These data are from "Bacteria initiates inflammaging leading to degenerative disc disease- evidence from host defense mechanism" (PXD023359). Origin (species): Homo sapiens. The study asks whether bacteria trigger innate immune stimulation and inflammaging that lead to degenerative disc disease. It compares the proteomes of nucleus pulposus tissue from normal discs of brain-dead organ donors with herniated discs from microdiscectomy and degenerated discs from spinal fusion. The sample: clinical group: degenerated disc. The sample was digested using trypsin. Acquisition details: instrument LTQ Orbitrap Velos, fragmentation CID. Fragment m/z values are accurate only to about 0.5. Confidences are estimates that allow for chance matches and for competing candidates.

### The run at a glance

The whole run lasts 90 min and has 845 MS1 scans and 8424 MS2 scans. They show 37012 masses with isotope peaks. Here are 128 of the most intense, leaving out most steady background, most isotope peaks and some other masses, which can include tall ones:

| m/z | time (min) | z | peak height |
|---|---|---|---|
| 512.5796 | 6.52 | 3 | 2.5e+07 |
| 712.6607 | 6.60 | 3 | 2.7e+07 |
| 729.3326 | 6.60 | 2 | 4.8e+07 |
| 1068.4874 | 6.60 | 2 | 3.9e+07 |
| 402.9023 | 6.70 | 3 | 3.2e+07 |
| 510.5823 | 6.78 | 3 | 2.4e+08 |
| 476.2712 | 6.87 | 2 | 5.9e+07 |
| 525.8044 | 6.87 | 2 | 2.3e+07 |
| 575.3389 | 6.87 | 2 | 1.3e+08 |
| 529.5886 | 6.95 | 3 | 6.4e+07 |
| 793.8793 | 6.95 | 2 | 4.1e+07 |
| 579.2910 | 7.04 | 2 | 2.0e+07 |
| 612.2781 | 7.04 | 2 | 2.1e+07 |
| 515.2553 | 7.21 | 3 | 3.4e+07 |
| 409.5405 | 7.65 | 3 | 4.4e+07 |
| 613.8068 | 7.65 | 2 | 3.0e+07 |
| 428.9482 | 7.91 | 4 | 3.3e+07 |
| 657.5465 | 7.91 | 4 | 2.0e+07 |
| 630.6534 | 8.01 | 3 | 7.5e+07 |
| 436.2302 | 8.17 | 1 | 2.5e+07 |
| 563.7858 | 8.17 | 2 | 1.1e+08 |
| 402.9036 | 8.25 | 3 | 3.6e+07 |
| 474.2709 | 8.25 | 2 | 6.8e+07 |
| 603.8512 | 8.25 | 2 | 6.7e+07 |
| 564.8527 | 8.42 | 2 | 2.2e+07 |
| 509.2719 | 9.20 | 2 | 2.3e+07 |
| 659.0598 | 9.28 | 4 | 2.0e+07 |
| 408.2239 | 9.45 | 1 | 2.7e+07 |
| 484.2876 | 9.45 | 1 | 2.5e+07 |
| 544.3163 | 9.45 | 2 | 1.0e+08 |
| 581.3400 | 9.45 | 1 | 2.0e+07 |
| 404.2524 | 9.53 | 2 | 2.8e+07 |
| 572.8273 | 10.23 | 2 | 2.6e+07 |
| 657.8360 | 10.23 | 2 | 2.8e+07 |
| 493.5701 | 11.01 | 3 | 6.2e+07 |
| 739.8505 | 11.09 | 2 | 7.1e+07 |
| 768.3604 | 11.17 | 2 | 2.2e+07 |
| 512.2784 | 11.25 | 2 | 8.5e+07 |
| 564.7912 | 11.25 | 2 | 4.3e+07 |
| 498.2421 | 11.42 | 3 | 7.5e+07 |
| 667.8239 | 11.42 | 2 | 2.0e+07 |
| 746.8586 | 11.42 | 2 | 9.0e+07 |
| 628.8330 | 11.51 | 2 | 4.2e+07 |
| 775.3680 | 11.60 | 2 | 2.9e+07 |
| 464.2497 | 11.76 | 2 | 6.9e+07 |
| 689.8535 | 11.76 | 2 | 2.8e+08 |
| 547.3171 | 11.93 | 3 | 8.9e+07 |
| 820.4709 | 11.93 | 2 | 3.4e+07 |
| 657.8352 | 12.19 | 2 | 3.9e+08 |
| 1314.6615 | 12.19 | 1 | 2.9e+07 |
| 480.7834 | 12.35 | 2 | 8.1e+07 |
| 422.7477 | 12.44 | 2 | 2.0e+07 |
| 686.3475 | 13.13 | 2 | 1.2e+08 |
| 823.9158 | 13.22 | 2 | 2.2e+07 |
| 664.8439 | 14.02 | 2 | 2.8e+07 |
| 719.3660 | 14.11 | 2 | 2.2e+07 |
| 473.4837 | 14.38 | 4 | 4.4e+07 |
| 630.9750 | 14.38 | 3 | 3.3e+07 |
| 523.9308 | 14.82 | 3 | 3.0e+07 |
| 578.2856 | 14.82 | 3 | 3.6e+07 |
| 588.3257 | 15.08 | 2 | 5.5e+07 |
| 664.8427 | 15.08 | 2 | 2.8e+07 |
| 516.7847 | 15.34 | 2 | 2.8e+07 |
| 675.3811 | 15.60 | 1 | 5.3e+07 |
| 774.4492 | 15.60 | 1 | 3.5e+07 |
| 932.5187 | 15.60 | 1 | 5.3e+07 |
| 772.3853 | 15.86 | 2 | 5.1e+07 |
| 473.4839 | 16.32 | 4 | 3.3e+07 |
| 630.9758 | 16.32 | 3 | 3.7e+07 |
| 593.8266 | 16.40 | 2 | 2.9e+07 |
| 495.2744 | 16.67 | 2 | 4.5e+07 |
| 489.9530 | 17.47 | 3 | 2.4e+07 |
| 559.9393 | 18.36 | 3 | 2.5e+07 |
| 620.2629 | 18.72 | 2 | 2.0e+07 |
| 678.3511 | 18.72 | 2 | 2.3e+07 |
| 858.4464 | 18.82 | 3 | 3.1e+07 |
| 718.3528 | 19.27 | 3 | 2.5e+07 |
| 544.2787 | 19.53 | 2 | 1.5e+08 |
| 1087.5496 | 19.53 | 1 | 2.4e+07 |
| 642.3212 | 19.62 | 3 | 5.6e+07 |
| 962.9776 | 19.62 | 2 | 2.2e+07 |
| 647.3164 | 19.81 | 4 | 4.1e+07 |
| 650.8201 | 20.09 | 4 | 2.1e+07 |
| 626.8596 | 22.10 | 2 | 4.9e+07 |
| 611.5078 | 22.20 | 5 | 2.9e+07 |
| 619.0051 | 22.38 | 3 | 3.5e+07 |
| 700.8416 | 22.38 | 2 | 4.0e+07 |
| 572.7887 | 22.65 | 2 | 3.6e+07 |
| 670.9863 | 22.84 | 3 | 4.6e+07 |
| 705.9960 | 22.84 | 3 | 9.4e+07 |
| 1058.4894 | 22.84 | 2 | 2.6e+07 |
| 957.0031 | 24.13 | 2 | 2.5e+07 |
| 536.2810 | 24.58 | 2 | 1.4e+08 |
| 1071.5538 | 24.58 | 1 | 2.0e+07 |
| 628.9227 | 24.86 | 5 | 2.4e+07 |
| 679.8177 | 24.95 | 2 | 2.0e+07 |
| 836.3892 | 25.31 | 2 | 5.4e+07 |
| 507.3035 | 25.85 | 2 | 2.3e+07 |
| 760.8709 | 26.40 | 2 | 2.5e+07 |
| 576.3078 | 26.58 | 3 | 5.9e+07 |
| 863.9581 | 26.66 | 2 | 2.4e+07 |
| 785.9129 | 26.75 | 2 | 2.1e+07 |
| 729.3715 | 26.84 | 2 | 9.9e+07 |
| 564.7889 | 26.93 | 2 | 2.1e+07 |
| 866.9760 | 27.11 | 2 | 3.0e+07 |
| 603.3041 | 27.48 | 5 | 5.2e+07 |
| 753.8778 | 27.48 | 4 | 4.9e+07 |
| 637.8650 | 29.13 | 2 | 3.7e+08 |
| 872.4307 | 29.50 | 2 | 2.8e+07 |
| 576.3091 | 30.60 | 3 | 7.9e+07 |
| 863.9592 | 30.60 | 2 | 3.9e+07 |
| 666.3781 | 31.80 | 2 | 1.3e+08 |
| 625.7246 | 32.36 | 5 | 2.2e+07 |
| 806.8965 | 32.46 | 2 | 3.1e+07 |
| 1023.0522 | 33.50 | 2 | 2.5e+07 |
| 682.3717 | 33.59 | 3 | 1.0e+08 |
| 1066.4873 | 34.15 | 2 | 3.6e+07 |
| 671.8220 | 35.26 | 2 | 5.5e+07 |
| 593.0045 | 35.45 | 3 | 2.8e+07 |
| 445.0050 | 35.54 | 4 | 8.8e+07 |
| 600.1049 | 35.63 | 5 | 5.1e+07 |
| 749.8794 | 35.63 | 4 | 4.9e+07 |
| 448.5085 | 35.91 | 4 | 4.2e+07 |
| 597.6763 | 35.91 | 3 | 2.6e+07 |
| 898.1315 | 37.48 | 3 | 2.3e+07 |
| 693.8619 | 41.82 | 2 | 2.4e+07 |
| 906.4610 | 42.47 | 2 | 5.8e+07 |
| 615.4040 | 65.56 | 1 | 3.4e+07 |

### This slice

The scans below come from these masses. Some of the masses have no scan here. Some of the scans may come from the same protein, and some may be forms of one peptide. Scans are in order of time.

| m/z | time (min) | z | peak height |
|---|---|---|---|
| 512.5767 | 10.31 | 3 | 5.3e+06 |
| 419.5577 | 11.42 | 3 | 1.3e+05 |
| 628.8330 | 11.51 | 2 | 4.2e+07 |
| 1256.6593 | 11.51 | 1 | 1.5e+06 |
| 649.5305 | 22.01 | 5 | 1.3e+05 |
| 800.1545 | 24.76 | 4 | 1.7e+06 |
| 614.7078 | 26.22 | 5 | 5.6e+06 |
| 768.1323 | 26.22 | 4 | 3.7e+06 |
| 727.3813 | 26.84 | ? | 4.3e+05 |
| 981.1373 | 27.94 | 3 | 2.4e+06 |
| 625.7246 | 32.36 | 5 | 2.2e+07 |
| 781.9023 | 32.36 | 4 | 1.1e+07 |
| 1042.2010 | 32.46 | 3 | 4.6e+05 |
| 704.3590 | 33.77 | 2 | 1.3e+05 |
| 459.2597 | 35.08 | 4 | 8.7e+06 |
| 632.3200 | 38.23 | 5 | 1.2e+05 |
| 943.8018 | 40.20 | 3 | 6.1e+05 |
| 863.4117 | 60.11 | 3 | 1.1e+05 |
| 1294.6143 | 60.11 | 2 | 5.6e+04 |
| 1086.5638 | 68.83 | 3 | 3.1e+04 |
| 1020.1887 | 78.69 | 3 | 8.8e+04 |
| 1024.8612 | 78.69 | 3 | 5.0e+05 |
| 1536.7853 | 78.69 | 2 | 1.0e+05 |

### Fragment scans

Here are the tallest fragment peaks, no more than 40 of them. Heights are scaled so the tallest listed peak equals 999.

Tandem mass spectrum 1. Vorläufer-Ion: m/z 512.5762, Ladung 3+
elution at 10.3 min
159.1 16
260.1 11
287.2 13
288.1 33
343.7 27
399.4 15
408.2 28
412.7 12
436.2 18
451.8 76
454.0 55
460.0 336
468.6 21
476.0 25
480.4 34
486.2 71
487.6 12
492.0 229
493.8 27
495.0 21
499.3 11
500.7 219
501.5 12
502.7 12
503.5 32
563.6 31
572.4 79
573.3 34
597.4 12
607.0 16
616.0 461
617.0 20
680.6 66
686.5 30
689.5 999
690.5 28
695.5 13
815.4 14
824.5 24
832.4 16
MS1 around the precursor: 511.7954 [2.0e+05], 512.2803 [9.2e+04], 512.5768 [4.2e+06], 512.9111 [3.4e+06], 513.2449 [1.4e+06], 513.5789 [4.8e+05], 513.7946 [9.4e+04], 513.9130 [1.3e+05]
Best candidate: unknown

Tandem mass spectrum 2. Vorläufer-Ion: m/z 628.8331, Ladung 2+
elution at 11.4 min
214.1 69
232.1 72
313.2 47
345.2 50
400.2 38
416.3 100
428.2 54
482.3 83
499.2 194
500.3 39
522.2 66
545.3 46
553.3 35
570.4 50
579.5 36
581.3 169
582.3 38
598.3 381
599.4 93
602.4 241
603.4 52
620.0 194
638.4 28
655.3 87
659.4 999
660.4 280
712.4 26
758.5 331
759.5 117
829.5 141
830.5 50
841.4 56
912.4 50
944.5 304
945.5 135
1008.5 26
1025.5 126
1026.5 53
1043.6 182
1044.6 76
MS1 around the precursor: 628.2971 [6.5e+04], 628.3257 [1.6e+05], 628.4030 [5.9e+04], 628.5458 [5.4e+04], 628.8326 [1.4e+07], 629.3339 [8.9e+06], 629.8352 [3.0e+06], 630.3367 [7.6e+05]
Best candidate: VNVDAVGGEALGR
Certainty: 0.99
Source protein: Hemoglobin subunit delta (HBD, P02042) (or a close relative)
Marked peaks: [(659.4, "y7+"), (598.3, "b6+"), (758.5, "y8+"), (944.5, "y10+"), (660.4, "y7+ 13C"), (602.4, "y6+"), (499.2, "b5+"), (620.0, "p-H2O++"), (1043.6, "y11+"), (581.3, "b6-NH3+"), (829.5, "y9+"), (945.5, "y10+ 13C"), (1025.5, "b11+"), (759.5, "y8+ 13C"), (416.3, "y4+"), (599.4, "b6+ 13C"), (655.3, "b7+"), (482.3, "b5-NH3+"), (1044.6, "y11+ 13C"), (232.1, "y2+"), (841.4, "b9+"), (428.2, "b4+"), (603.4, "y6+ 13C"), (830.5, "y9+ 13C"), (912.4, "b10+"), (345.2, "y3+"), (313.2, "b3+"), (545.3, "y5+"), (500.3, "b5+ 13C"), (582.3, "b6-NH3+ 13C"), (400.2, "a4+"), (579.5, "y12++"), (638.4, "b7-NH3+"), (1008.5, "b11-NH3+"), (712.4, "b8+")]

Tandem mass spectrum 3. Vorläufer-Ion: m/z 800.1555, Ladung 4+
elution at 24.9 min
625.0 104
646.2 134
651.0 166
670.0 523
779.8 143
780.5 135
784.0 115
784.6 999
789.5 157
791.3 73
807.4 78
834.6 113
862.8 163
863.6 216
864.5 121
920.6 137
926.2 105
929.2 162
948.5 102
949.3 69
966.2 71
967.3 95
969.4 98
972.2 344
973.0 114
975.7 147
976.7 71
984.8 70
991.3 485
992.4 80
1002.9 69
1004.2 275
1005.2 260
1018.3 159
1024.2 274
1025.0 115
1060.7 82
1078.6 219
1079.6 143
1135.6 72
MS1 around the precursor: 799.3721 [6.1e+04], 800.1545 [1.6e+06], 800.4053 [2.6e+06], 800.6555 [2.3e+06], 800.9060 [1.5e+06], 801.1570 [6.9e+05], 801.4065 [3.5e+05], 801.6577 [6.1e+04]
Best candidate: (+57.02)-KVADALTNAVAHVDDM(+15.99)PNALSALSDLHAHK
Certainty: 0.35
Also possible: KVADALTNAVAH(+57.02)VDDM(+15.99)PNALSALSDLHAHK - 0.15; KVAD(+57.02)ALTNAVAHVDDM(+15.99)PNALSALSDLHAHK - 0.05
These differ only in where the modification sits.
Source protein: Hemoglobin subunit alpha (HBA1, P69905) (or a close relative), if the peptide is right
Marked peaks (best match): [(670.0, "b19+++"), (991.3, "y9+"), (972.2, "y28+++ or b28+++"), (1004.2, "b19++"), (1078.6, "y10+"), (651.0, "y18+++"), (862.8, "b16++"), (789.5, "b15++"), (975.7, "y18++"), (920.6, "y8+"), (780.5, "b15-H2O++"), (646.2, "b18+++"), (926.2, "y17++"), (625.0, "b12++"), (948.5, "y27+++ or b27+++"), (1060.7, "b20++"), (992.4, "y9+ 13C"), (807.4, "y7+")]

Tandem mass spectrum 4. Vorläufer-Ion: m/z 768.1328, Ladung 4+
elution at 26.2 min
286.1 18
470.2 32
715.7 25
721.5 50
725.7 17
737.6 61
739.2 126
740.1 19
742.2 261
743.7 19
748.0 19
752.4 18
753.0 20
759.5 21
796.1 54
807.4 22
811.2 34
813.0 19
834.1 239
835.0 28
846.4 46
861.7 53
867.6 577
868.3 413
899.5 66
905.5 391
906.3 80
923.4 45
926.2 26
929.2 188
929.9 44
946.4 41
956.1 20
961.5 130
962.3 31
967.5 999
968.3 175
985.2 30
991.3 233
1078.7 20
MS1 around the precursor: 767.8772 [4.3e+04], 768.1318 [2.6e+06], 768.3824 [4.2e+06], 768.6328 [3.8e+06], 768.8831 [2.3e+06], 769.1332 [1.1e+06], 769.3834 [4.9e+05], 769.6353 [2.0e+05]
Best candidate: VADALTNAVAH(+57.02)VDDM(+15.99)PNALSALSDLHAHK
Certainty: 0.40
Also possible: (+57.02)-VADALTNAVAHVDDM(+15.99)PNALSALSDLHAHK - 0.15; VADALTNAVAHVD(+57.02)DM(+15.99)PNALSALSDLHAHK - 0.10
These differ only in where the modification sits.
Source protein: Hemoglobin subunit alpha (HBA1, P69905) (or a close relative), if the peptide is right
Marked peaks (best match): [(967.5, "y27+++"), (867.6, "y24+++"), (868.3, "y16++"), (905.5, "y25+++"), (834.1, "y23+++"), (991.3, "y9+ or y28+++"), (929.2, "y26+++"), (961.5, "y27-H2O+++ or y27-NH3+++"), (739.2, "y20+++ or b8-NH3+"), (737.6, "y14++"), (811.2, "y15++"), (470.2, "b5+"), (926.2, "y17++"), (807.4, "y7+")]

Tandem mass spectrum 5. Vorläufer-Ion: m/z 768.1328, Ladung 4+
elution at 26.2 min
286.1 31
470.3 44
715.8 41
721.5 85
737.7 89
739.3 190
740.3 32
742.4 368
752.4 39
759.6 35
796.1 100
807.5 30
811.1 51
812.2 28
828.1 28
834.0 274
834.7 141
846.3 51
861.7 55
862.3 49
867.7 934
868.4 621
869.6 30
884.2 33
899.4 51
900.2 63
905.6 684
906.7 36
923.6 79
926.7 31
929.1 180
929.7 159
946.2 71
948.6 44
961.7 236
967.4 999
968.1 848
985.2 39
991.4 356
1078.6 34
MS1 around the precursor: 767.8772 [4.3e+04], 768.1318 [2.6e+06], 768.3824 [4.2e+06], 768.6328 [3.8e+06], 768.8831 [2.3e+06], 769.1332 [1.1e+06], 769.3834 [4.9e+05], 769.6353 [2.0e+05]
Best candidate: VADALTNAVAH(+57.02)VDDM(+15.99)PNALSALSDLHAHK
Certainty: 0.55
Also possible: VADALTNAVAHVD(+57.02)DM(+15.99)PNALSALSDLHAHK - 0.10
These differ only in where the modification sits.
Source protein: Hemoglobin subunit alpha (HBA1, P69905) (or a close relative), if the peptide is right
Marked peaks (best match): [(967.4, "y27+++"), (867.7, "y24+++"), (868.4, "y16++"), (991.4, "y9+"), (834.0, "y23+++"), (739.3, "b8-NH3+ or y20+++"), (929.1, "y26+++"), (929.7, "b27+++"), (796.1, "y22+++"), (737.7, "y14++"), (811.1, "y15++"), (470.3, "b5+"), (1078.6, "y10+"), (286.1, "b3+"), (807.5, "y7+")]

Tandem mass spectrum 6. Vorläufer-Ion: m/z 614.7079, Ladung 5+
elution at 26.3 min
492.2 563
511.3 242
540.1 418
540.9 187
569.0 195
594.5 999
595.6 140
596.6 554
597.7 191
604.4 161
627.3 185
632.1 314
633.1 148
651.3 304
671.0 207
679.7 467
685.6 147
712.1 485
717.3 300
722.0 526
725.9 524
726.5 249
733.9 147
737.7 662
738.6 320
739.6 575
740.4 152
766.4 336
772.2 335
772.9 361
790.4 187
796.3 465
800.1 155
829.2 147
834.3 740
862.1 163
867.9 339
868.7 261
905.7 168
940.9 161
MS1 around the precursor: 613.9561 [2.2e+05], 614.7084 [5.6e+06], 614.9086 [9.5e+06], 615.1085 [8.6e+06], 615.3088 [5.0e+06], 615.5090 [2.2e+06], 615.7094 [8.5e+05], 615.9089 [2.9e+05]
Best candidate: VADALTNAVAH(+57.02)VDDM(+15.99)PNALSALSDLHAHK
Certainty: 0.20
Also possible: (+57.02)-VADALTNAVAHVDDM(+15.99)PNALSALSDLHAHK - 0.05
These differ only in where the modification sits.
Source protein: Hemoglobin subunit alpha (HBA1, P69905) (or a close relative), if the peptide is right
Marked peaks (best match): [(737.7, "y14++"), (492.2, "y4+"), (772.2, "y21+++")]

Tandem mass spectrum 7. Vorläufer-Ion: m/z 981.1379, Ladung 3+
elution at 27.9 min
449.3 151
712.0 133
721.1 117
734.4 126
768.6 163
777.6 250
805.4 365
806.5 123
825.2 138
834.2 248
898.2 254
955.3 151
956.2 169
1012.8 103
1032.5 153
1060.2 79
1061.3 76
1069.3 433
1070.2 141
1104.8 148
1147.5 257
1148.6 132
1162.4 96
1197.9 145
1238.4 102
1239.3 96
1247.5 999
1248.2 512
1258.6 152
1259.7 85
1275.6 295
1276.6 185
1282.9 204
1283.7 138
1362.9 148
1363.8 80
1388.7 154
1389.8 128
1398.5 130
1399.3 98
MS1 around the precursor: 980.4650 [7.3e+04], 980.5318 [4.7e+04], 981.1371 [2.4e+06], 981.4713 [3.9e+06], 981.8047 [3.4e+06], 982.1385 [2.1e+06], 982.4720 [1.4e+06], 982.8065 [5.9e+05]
Best candidate: TPGAVNAC(+57.02)HLSC(+71.04)SALLQDNIADAVAC(+57.02)AK
Certainty: 0.60
Source protein: Lysozyme C (LYZ, P61626), if the peptide is right
Marked peaks: [(1247.5, "b24++"), (1069.3, "b20++"), (805.4, "y8+"), (1275.6, "y12+"), (1147.5, "y11+"), (898.2, "b17++"), (834.2, "b16++"), (1282.9, "b25++"), (1276.6, "y12+ 13C"), (768.6, "b15-H2O++"), (1388.7, "y13+"), (1032.5, "y10+"), (1258.6, "y23++ or y12-NH3+"), (449.3, "y4+"), (955.3, "b18++"), (1104.8, "b21++"), (1362.9, "b26++"), (1197.9, "b23++"), (712.0, "b14-H2O++"), (1148.6, "y11+ 13C"), (1398.5, "b27++"), (1389.8, "y13+ 13C"), (734.4, "y7+"), (806.5, "y8+ 13C"), (721.1, "b14++"), (1012.8, "b19++"), (1162.4, "b22++"), (1060.2, "b20-H2O++")]

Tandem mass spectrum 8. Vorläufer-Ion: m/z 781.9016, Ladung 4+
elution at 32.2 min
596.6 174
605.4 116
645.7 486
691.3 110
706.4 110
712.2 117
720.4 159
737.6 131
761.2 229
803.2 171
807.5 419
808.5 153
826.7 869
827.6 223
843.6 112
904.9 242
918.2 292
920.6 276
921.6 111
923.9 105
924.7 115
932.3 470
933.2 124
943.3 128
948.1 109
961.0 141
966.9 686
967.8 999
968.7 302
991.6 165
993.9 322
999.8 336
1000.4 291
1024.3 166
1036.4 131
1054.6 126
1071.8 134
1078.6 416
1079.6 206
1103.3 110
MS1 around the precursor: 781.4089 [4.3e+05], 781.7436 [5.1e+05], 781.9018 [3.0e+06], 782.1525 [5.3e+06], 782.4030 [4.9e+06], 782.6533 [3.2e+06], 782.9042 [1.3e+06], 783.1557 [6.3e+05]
Best candidate: KVADALTNAVAHVDDMPNALSALSDLHAHK
Certainty: 0.99
Source protein: Hemoglobin subunit alpha (HBA1, P69905) (or a close relative)
Marked peaks: [(967.8, "y18++ or b19++"), (826.7, "b16++"), (645.7, "y18+++ or b19+++"), (932.3, "b18++"), (807.5, "y7+"), (1078.6, "y10+"), (999.8, "y29+++"), (918.2, "y17++"), (920.6, "y8+"), (761.2, "b15++"), (1079.6, "y10+ 13C"), (596.6, "b12++ or y11++"), (803.2, "y15++"), (1024.3, "b20++"), (991.6, "y9+"), (720.4, "y6+"), (808.5, "y7+ 13C"), (1071.8, "y20++"), (1036.4, "y19++"), (737.6, "y14++"), (1054.6, "b11+"), (605.4, "y5+"), (921.6, "y8+ 13C"), (1103.3, "b22++")]

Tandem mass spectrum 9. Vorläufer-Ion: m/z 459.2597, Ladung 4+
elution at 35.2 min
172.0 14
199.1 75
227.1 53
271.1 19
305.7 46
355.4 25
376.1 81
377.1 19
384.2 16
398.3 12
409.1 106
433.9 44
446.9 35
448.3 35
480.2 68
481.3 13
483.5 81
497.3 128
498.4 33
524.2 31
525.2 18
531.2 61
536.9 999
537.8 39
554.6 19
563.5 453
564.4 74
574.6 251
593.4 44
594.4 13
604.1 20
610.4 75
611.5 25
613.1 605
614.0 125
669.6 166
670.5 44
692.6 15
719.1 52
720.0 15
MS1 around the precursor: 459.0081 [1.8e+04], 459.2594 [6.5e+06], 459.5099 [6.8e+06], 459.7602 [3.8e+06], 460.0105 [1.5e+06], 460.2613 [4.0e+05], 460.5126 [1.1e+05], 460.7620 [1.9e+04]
Best candidate: IKELKPEQETTPRHK
Certainty: 0.85
Source protein: Band 4.1-like protein 1 (EPB41L1, Q9H4G0)
Marked peaks: [(563.5, "y9++"), (574.6, "y14+++"), (376.1, "y9+++"), (355.4, "b6++")]

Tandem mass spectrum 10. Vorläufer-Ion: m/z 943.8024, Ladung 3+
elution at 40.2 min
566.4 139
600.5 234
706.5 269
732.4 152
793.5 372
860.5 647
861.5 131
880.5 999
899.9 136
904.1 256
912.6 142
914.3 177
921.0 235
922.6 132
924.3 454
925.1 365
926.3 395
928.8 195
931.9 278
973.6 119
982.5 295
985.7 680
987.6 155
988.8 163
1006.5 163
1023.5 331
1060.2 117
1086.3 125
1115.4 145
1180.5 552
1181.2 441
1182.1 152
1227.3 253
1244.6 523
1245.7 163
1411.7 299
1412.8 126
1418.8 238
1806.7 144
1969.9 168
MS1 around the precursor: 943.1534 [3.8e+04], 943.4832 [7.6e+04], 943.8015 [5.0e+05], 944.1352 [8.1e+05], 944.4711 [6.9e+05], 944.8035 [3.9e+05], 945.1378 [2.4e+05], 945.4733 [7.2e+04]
Best candidate: LLQEGQALEYVC(+71.04)PSGFYPYPVQTR
Certainty: 0.40
Source protein: Complement factor B (CFB, P00751), if the peptide is right
Marked peaks: [(985.7, "b17++"), (860.5, "y7+"), (1244.6, "b11+"), (924.3, "y15++"), (793.5, "y13++"), (1023.5, "y8+"), (1411.7, "y12+"), (982.5, "b9+"), (706.5, "y12++"), (904.1, "b16++"), (1418.8, "b12+"), (600.5, "y5+"), (1969.9, "b17+"), (1006.5, "y8-NH3+"), (988.8, "y16++"), (1245.7, "b11+ 13C"), (1115.4, "b19++"), (1806.7, "b16+"), (861.5, "y7+ 13C"), (1412.8, "y12+ 13C")]

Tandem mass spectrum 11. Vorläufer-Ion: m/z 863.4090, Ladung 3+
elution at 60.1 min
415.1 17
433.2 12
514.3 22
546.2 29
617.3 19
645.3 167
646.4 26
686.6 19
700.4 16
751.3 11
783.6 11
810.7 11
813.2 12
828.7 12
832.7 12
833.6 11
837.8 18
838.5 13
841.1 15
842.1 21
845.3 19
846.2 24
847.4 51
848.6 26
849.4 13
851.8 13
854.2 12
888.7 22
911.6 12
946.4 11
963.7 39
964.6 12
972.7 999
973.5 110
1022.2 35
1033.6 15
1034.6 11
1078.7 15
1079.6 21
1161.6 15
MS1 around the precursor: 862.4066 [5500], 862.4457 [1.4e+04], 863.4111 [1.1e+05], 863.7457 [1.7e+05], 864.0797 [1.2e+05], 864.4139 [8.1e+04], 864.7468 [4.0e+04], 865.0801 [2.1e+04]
Best candidate: MDWLVPATC(+71.04)EPIQSVFFFSGDK
Certainty: 0.85
Source protein: Vitronectin (VTN, P04004)
Marked peaks: [(972.7, "y17++"), (645.3, "b5+"), (847.4, "y7+"), (1022.2, "y18++"), (546.2, "b4+"), (848.6, "y7+ 13C"), (646.4, "b5+ 13C"), (888.7, "y15++")]

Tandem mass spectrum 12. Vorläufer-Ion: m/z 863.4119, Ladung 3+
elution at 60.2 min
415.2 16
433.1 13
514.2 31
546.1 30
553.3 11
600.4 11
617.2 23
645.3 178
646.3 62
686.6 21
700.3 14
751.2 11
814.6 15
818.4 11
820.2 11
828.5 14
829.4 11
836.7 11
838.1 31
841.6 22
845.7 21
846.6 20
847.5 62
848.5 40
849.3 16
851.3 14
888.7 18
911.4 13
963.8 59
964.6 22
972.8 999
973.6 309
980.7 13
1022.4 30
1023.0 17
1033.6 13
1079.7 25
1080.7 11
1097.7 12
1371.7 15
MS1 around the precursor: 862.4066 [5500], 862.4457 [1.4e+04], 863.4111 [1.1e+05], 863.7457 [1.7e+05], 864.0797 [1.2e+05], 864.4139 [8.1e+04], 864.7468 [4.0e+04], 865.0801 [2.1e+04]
Best candidate: MDWLVPATC(+57.02)E(+14.02)PIQSVFFFSGDK
Certainty: 0.40
Source protein: Vitronectin (VTN, P04004), if the peptide is right
Marked peaks: [(972.8, "y17++"), (645.3, "b5+"), (646.3, "b5+ 13C"), (847.5, "y7+"), (848.5, "y7+ 13C"), (838.1, "y14++"), (1022.4, "y18++"), (546.1, "b4+"), (617.2, "a5+"), (686.6, "y12++"), (1371.7, "y12+")]

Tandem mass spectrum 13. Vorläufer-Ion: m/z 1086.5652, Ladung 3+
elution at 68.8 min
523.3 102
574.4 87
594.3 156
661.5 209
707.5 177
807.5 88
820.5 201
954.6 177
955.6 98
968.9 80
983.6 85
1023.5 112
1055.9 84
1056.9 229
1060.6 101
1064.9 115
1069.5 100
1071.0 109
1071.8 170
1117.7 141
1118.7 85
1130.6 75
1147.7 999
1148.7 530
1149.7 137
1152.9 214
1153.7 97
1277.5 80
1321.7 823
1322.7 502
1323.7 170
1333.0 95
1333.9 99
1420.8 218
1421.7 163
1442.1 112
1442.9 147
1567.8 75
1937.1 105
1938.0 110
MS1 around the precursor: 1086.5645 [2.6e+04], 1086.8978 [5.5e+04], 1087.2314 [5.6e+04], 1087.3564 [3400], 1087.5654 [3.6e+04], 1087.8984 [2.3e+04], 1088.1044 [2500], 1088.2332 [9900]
Best candidate: GKYVVLFFYPLDFTFVC(+71.04)PTEIIAFSNR
Certainty: 0.90
Source protein: Peroxiredoxin-2 (PRDX2, P32119)
Marked peaks: [(1147.7, "y10+"), (1321.7, "y11+"), (1148.7, "y10+ 13C"), (1322.7, "y11+ 13C"), (1420.8, "y12+"), (1152.9, "y19++"), (661.5, "y11++"), (820.5, "y7+"), (707.5, "y6+"), (954.6, "b8+"), (1421.7, "y12+ 13C"), (594.3, "y5+"), (1442.9, "b12+"), (1117.7, "b9+"), (1442.1, "b24++"), (1938.0, "b16+ 13C"), (1071.0, "y18++"), (1937.1, "b16+"), (523.3, "y4+"), (955.6, "b8+ 13C"), (1333.0, "b22++"), (807.5, "b7+"), (574.4, "y10++"), (1118.7, "b9+ 13C"), (968.9, "b16++"), (1567.8, "y13+"), (1130.6, "y10-NH3+")]

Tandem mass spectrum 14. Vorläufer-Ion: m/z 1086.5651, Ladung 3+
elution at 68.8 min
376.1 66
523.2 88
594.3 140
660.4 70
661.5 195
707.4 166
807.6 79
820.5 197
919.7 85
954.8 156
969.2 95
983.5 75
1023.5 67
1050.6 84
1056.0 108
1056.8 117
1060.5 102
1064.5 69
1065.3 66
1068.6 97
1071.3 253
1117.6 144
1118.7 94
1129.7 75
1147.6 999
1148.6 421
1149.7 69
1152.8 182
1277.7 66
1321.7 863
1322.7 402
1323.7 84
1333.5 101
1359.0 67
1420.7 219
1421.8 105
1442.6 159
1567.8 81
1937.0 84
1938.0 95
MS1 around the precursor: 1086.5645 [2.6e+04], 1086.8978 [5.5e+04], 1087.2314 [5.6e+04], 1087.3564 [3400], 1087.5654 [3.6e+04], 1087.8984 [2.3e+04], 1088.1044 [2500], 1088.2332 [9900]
The same precursor as scan 13 and at about the same time. Recurring here: that scan's y7+, y10+, y11+, y11++, y12+, y13+, y18++ and y19++.
Best candidate: GKYVVLFFYPLDFTFVC(+71.04)PTEIIAFSNR
Certainty: 0.90
Source protein: Peroxiredoxin-2 (PRDX2, P32119)
Marked peaks: [(1147.6, "y10+"), (1321.7, "y11+"), (1148.6, "y10+ 13C"), (1322.7, "y11+ 13C"), (1071.3, "y18++"), (1420.7, "y12+"), (820.5, "y7+"), (661.5, "y11++"), (1152.8, "y19++"), (707.4, "y6+"), (1117.6, "b9+"), (594.3, "y5+"), (1056.0, "b17++"), (1421.8, "y12+ 13C"), (1938.0, "b16+ 13C"), (969.2, "b16++"), (1118.7, "b9+ 13C"), (523.2, "y4+"), (919.7, "b15++"), (1050.6, "y9+"), (1937.0, "b16+"), (1567.8, "y13+"), (807.6, "b7+"), (1129.7, "y10-H2O+"), (660.4, "b6+"), (376.1, "y3+")]

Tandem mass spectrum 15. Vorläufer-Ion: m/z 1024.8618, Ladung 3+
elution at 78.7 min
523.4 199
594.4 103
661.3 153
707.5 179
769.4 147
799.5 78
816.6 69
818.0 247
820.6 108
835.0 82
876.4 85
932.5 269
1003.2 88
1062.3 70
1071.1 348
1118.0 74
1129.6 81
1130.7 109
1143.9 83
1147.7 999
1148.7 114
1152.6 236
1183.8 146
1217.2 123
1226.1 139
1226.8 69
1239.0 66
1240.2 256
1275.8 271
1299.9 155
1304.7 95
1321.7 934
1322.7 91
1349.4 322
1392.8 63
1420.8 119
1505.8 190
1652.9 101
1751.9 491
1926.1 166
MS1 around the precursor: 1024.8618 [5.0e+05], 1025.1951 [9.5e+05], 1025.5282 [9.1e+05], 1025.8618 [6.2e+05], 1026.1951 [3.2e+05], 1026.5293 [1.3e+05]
Against scan 14, this peptide measures about 185.11 Da lighter. The peaks in common include scan 14's y6+, y7+, y10+, y11+, y11++, y12+, y18++ and y19++. Shifted by that mass, divided by the ion's charge: that scan's b9+ to 932.5 (b7+ here), b16+ to 1751.9 (b14+ here), b16++ to 876.4 (b14++ here).
Best candidate: YVVLFFYPLDFTFVC(+71.04)PTEIIAFSNR
Certainty: 0.90
Source protein: Peroxiredoxin-2 (PRDX2, P32119)
Marked peaks: [(1147.7, "y10+"), (1321.7, "y11+"), (1751.9, "b14+"), (1071.1, "y18++"), (1349.4, "b22++"), (1275.8, "b21++"), (932.5, "b7+"), (1240.2, "b20++"), (818.0, "b13-H2O++"), (1152.6, "y19++"), (523.4, "y4+"), (1505.8, "b12+"), (707.5, "y6+"), (1926.1, "b15+"), (1299.9, "y21++"), (661.3, "y11++"), (769.4, "b6+"), (1183.8, "b19++"), (1226.1, "y20++"), (1217.2, "y20-H2O++"), (1420.8, "y12+"), (1148.7, "y10+ 13C"), (820.6, "y7+"), (594.4, "y5+"), (1652.9, "b13+"), (1304.7, "y11-NH3+"), (1322.7, "y11+ 13C"), (1003.2, "b16-H2O++"), (876.4, "b14++"), (835.0, "y14++"), (1129.6, "y10-H2O+"), (1118.0, "b18-H2O++"), (1392.8, "b23++")]

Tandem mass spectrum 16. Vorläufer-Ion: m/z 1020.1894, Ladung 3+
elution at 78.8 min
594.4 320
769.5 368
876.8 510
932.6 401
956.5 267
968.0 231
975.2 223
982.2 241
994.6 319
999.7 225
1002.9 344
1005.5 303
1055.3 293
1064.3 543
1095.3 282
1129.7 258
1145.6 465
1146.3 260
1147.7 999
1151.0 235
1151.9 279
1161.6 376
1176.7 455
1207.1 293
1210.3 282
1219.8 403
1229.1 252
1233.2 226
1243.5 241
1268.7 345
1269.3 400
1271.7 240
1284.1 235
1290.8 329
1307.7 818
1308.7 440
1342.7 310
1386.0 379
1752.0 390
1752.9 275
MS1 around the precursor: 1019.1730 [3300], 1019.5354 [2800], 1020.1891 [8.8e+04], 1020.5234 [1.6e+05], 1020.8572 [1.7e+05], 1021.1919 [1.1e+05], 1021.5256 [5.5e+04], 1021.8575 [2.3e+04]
Relative to scan 15, the neutral mass is about 14.02 Da lighter. The peaks in common include scan 15's b6+, b7+, b14+, b14++, y5+ and y10+. Moved by the same mass, divided by the ion's charge: that scan's b19++ to 1176.7, b20++ to 1233.2, b21++ to 1268.7, b22++ to 1342.7, b23++ to 1386.0.
Best candidate: YVVLFFYPLDFTFVC(+57.02)PTEIIAFSNR
Certainty: 0.60
Source protein: Peroxiredoxin-2 (PRDX2, P32119), if the peptide is right
Marked peaks: [(1147.7, "y10+"), (1307.7, "y11+"), (1064.3, "y18++"), (876.8, "b14++"), (1145.6, "y19++"), (1176.7, "b19++"), (1308.7, "y11+ 13C"), (932.6, "b7+"), (1752.0, "b14+"), (1386.0, "b23++"), (769.5, "b6+"), (1268.7, "b21++"), (594.4, "y5+"), (1342.7, "b22++"), (1005.5, "b16++"), (1055.3, "y18-H2O++ or b17++"), (1210.3, "y20-H2O++"), (1752.9, "b14+ 13C"), (956.5, "b15++"), (1129.7, "y10-H2O+"), (1233.2, "b20++")]

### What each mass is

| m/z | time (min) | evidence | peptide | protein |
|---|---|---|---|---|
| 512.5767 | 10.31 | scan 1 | no label | - |
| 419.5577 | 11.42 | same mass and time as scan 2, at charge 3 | VNVDAVGGEALGR | HBD (or a close relative) |
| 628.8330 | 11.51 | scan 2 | VNVDAVGGEALGR | HBD (or a close relative) |
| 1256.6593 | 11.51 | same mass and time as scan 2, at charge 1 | VNVDAVGGEALGR | HBD (or a close relative) |
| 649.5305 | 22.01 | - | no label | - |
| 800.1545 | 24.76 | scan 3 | (+57.02)-KVADALTNAVAHVDDM(+15.99)PNALSALSDLHAHK (only a guess) | HBA1 (or a close relative), if the peptide is right |
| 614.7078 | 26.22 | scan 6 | VADALTNAVAH(+57.02)VDDM(+15.99)PNALSALSDLHAHK (only a guess) | HBA1 (or a close relative), if the peptide is right |
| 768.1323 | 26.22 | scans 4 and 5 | VADALTNAVAH(+57.02)VDDM(+15.99)PNALSALSDLHAHK (uncertain) | HBA1 (or a close relative), if the peptide is right |
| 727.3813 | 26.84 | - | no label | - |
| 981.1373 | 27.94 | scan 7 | TPGAVNAC(+57.02)HLSC(+71.04)SALLQDNIADAVAC(+57.02)AK (uncertain) | LYZ, if the peptide is right |
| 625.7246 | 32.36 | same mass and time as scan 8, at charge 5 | KVADALTNAVAHVDDMPNALSALSDLHAHK | HBA1 (or a close relative) |
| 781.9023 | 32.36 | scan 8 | KVADALTNAVAHVDDMPNALSALSDLHAHK | HBA1 (or a close relative) |
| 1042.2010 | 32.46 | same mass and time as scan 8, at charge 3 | KVADALTNAVAHVDDMPNALSALSDLHAHK | HBA1 (or a close relative) |
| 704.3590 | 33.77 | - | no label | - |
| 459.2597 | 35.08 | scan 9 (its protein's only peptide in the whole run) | IKELKPEQETTPRHK | EPB41L1 (rests on one peptide) |
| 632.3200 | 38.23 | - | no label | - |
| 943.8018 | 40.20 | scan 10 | LLQEGQALEYVC(+71.04)PSGFYPYPVQTR (only a guess) | CFB, if the peptide is right |
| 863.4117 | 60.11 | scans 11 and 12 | MDWLVPATC(+71.04)EPIQSVFFFSGDK | VTN |
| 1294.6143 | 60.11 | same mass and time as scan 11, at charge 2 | MDWLVPATC(+71.04)EPIQSVFFFSGDK | VTN |
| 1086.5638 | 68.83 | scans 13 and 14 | GKYVVLFFYPLDFTFVC(+71.04)PTEIIAFSNR | PRDX2 |
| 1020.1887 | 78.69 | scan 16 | YVVLFFYPLDFTFVC(+57.02)PTEIIAFSNR (uncertain) | PRDX2, if the peptide is right |
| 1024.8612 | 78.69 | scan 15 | YVVLFFYPLDFTFVC(+71.04)PTEIIAFSNR | PRDX2 |
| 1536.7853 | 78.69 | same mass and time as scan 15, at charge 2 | YVVLFFYPLDFTFVC(+71.04)PTEIIAFSNR | PRDX2 |

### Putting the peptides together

- Scans 13, 14 and 15: 2 peptides of Peroxiredoxin-2 (PRDX2, P32119). These scans cover residues 35-61 of its 198 residues. Scan 16 may belong here too.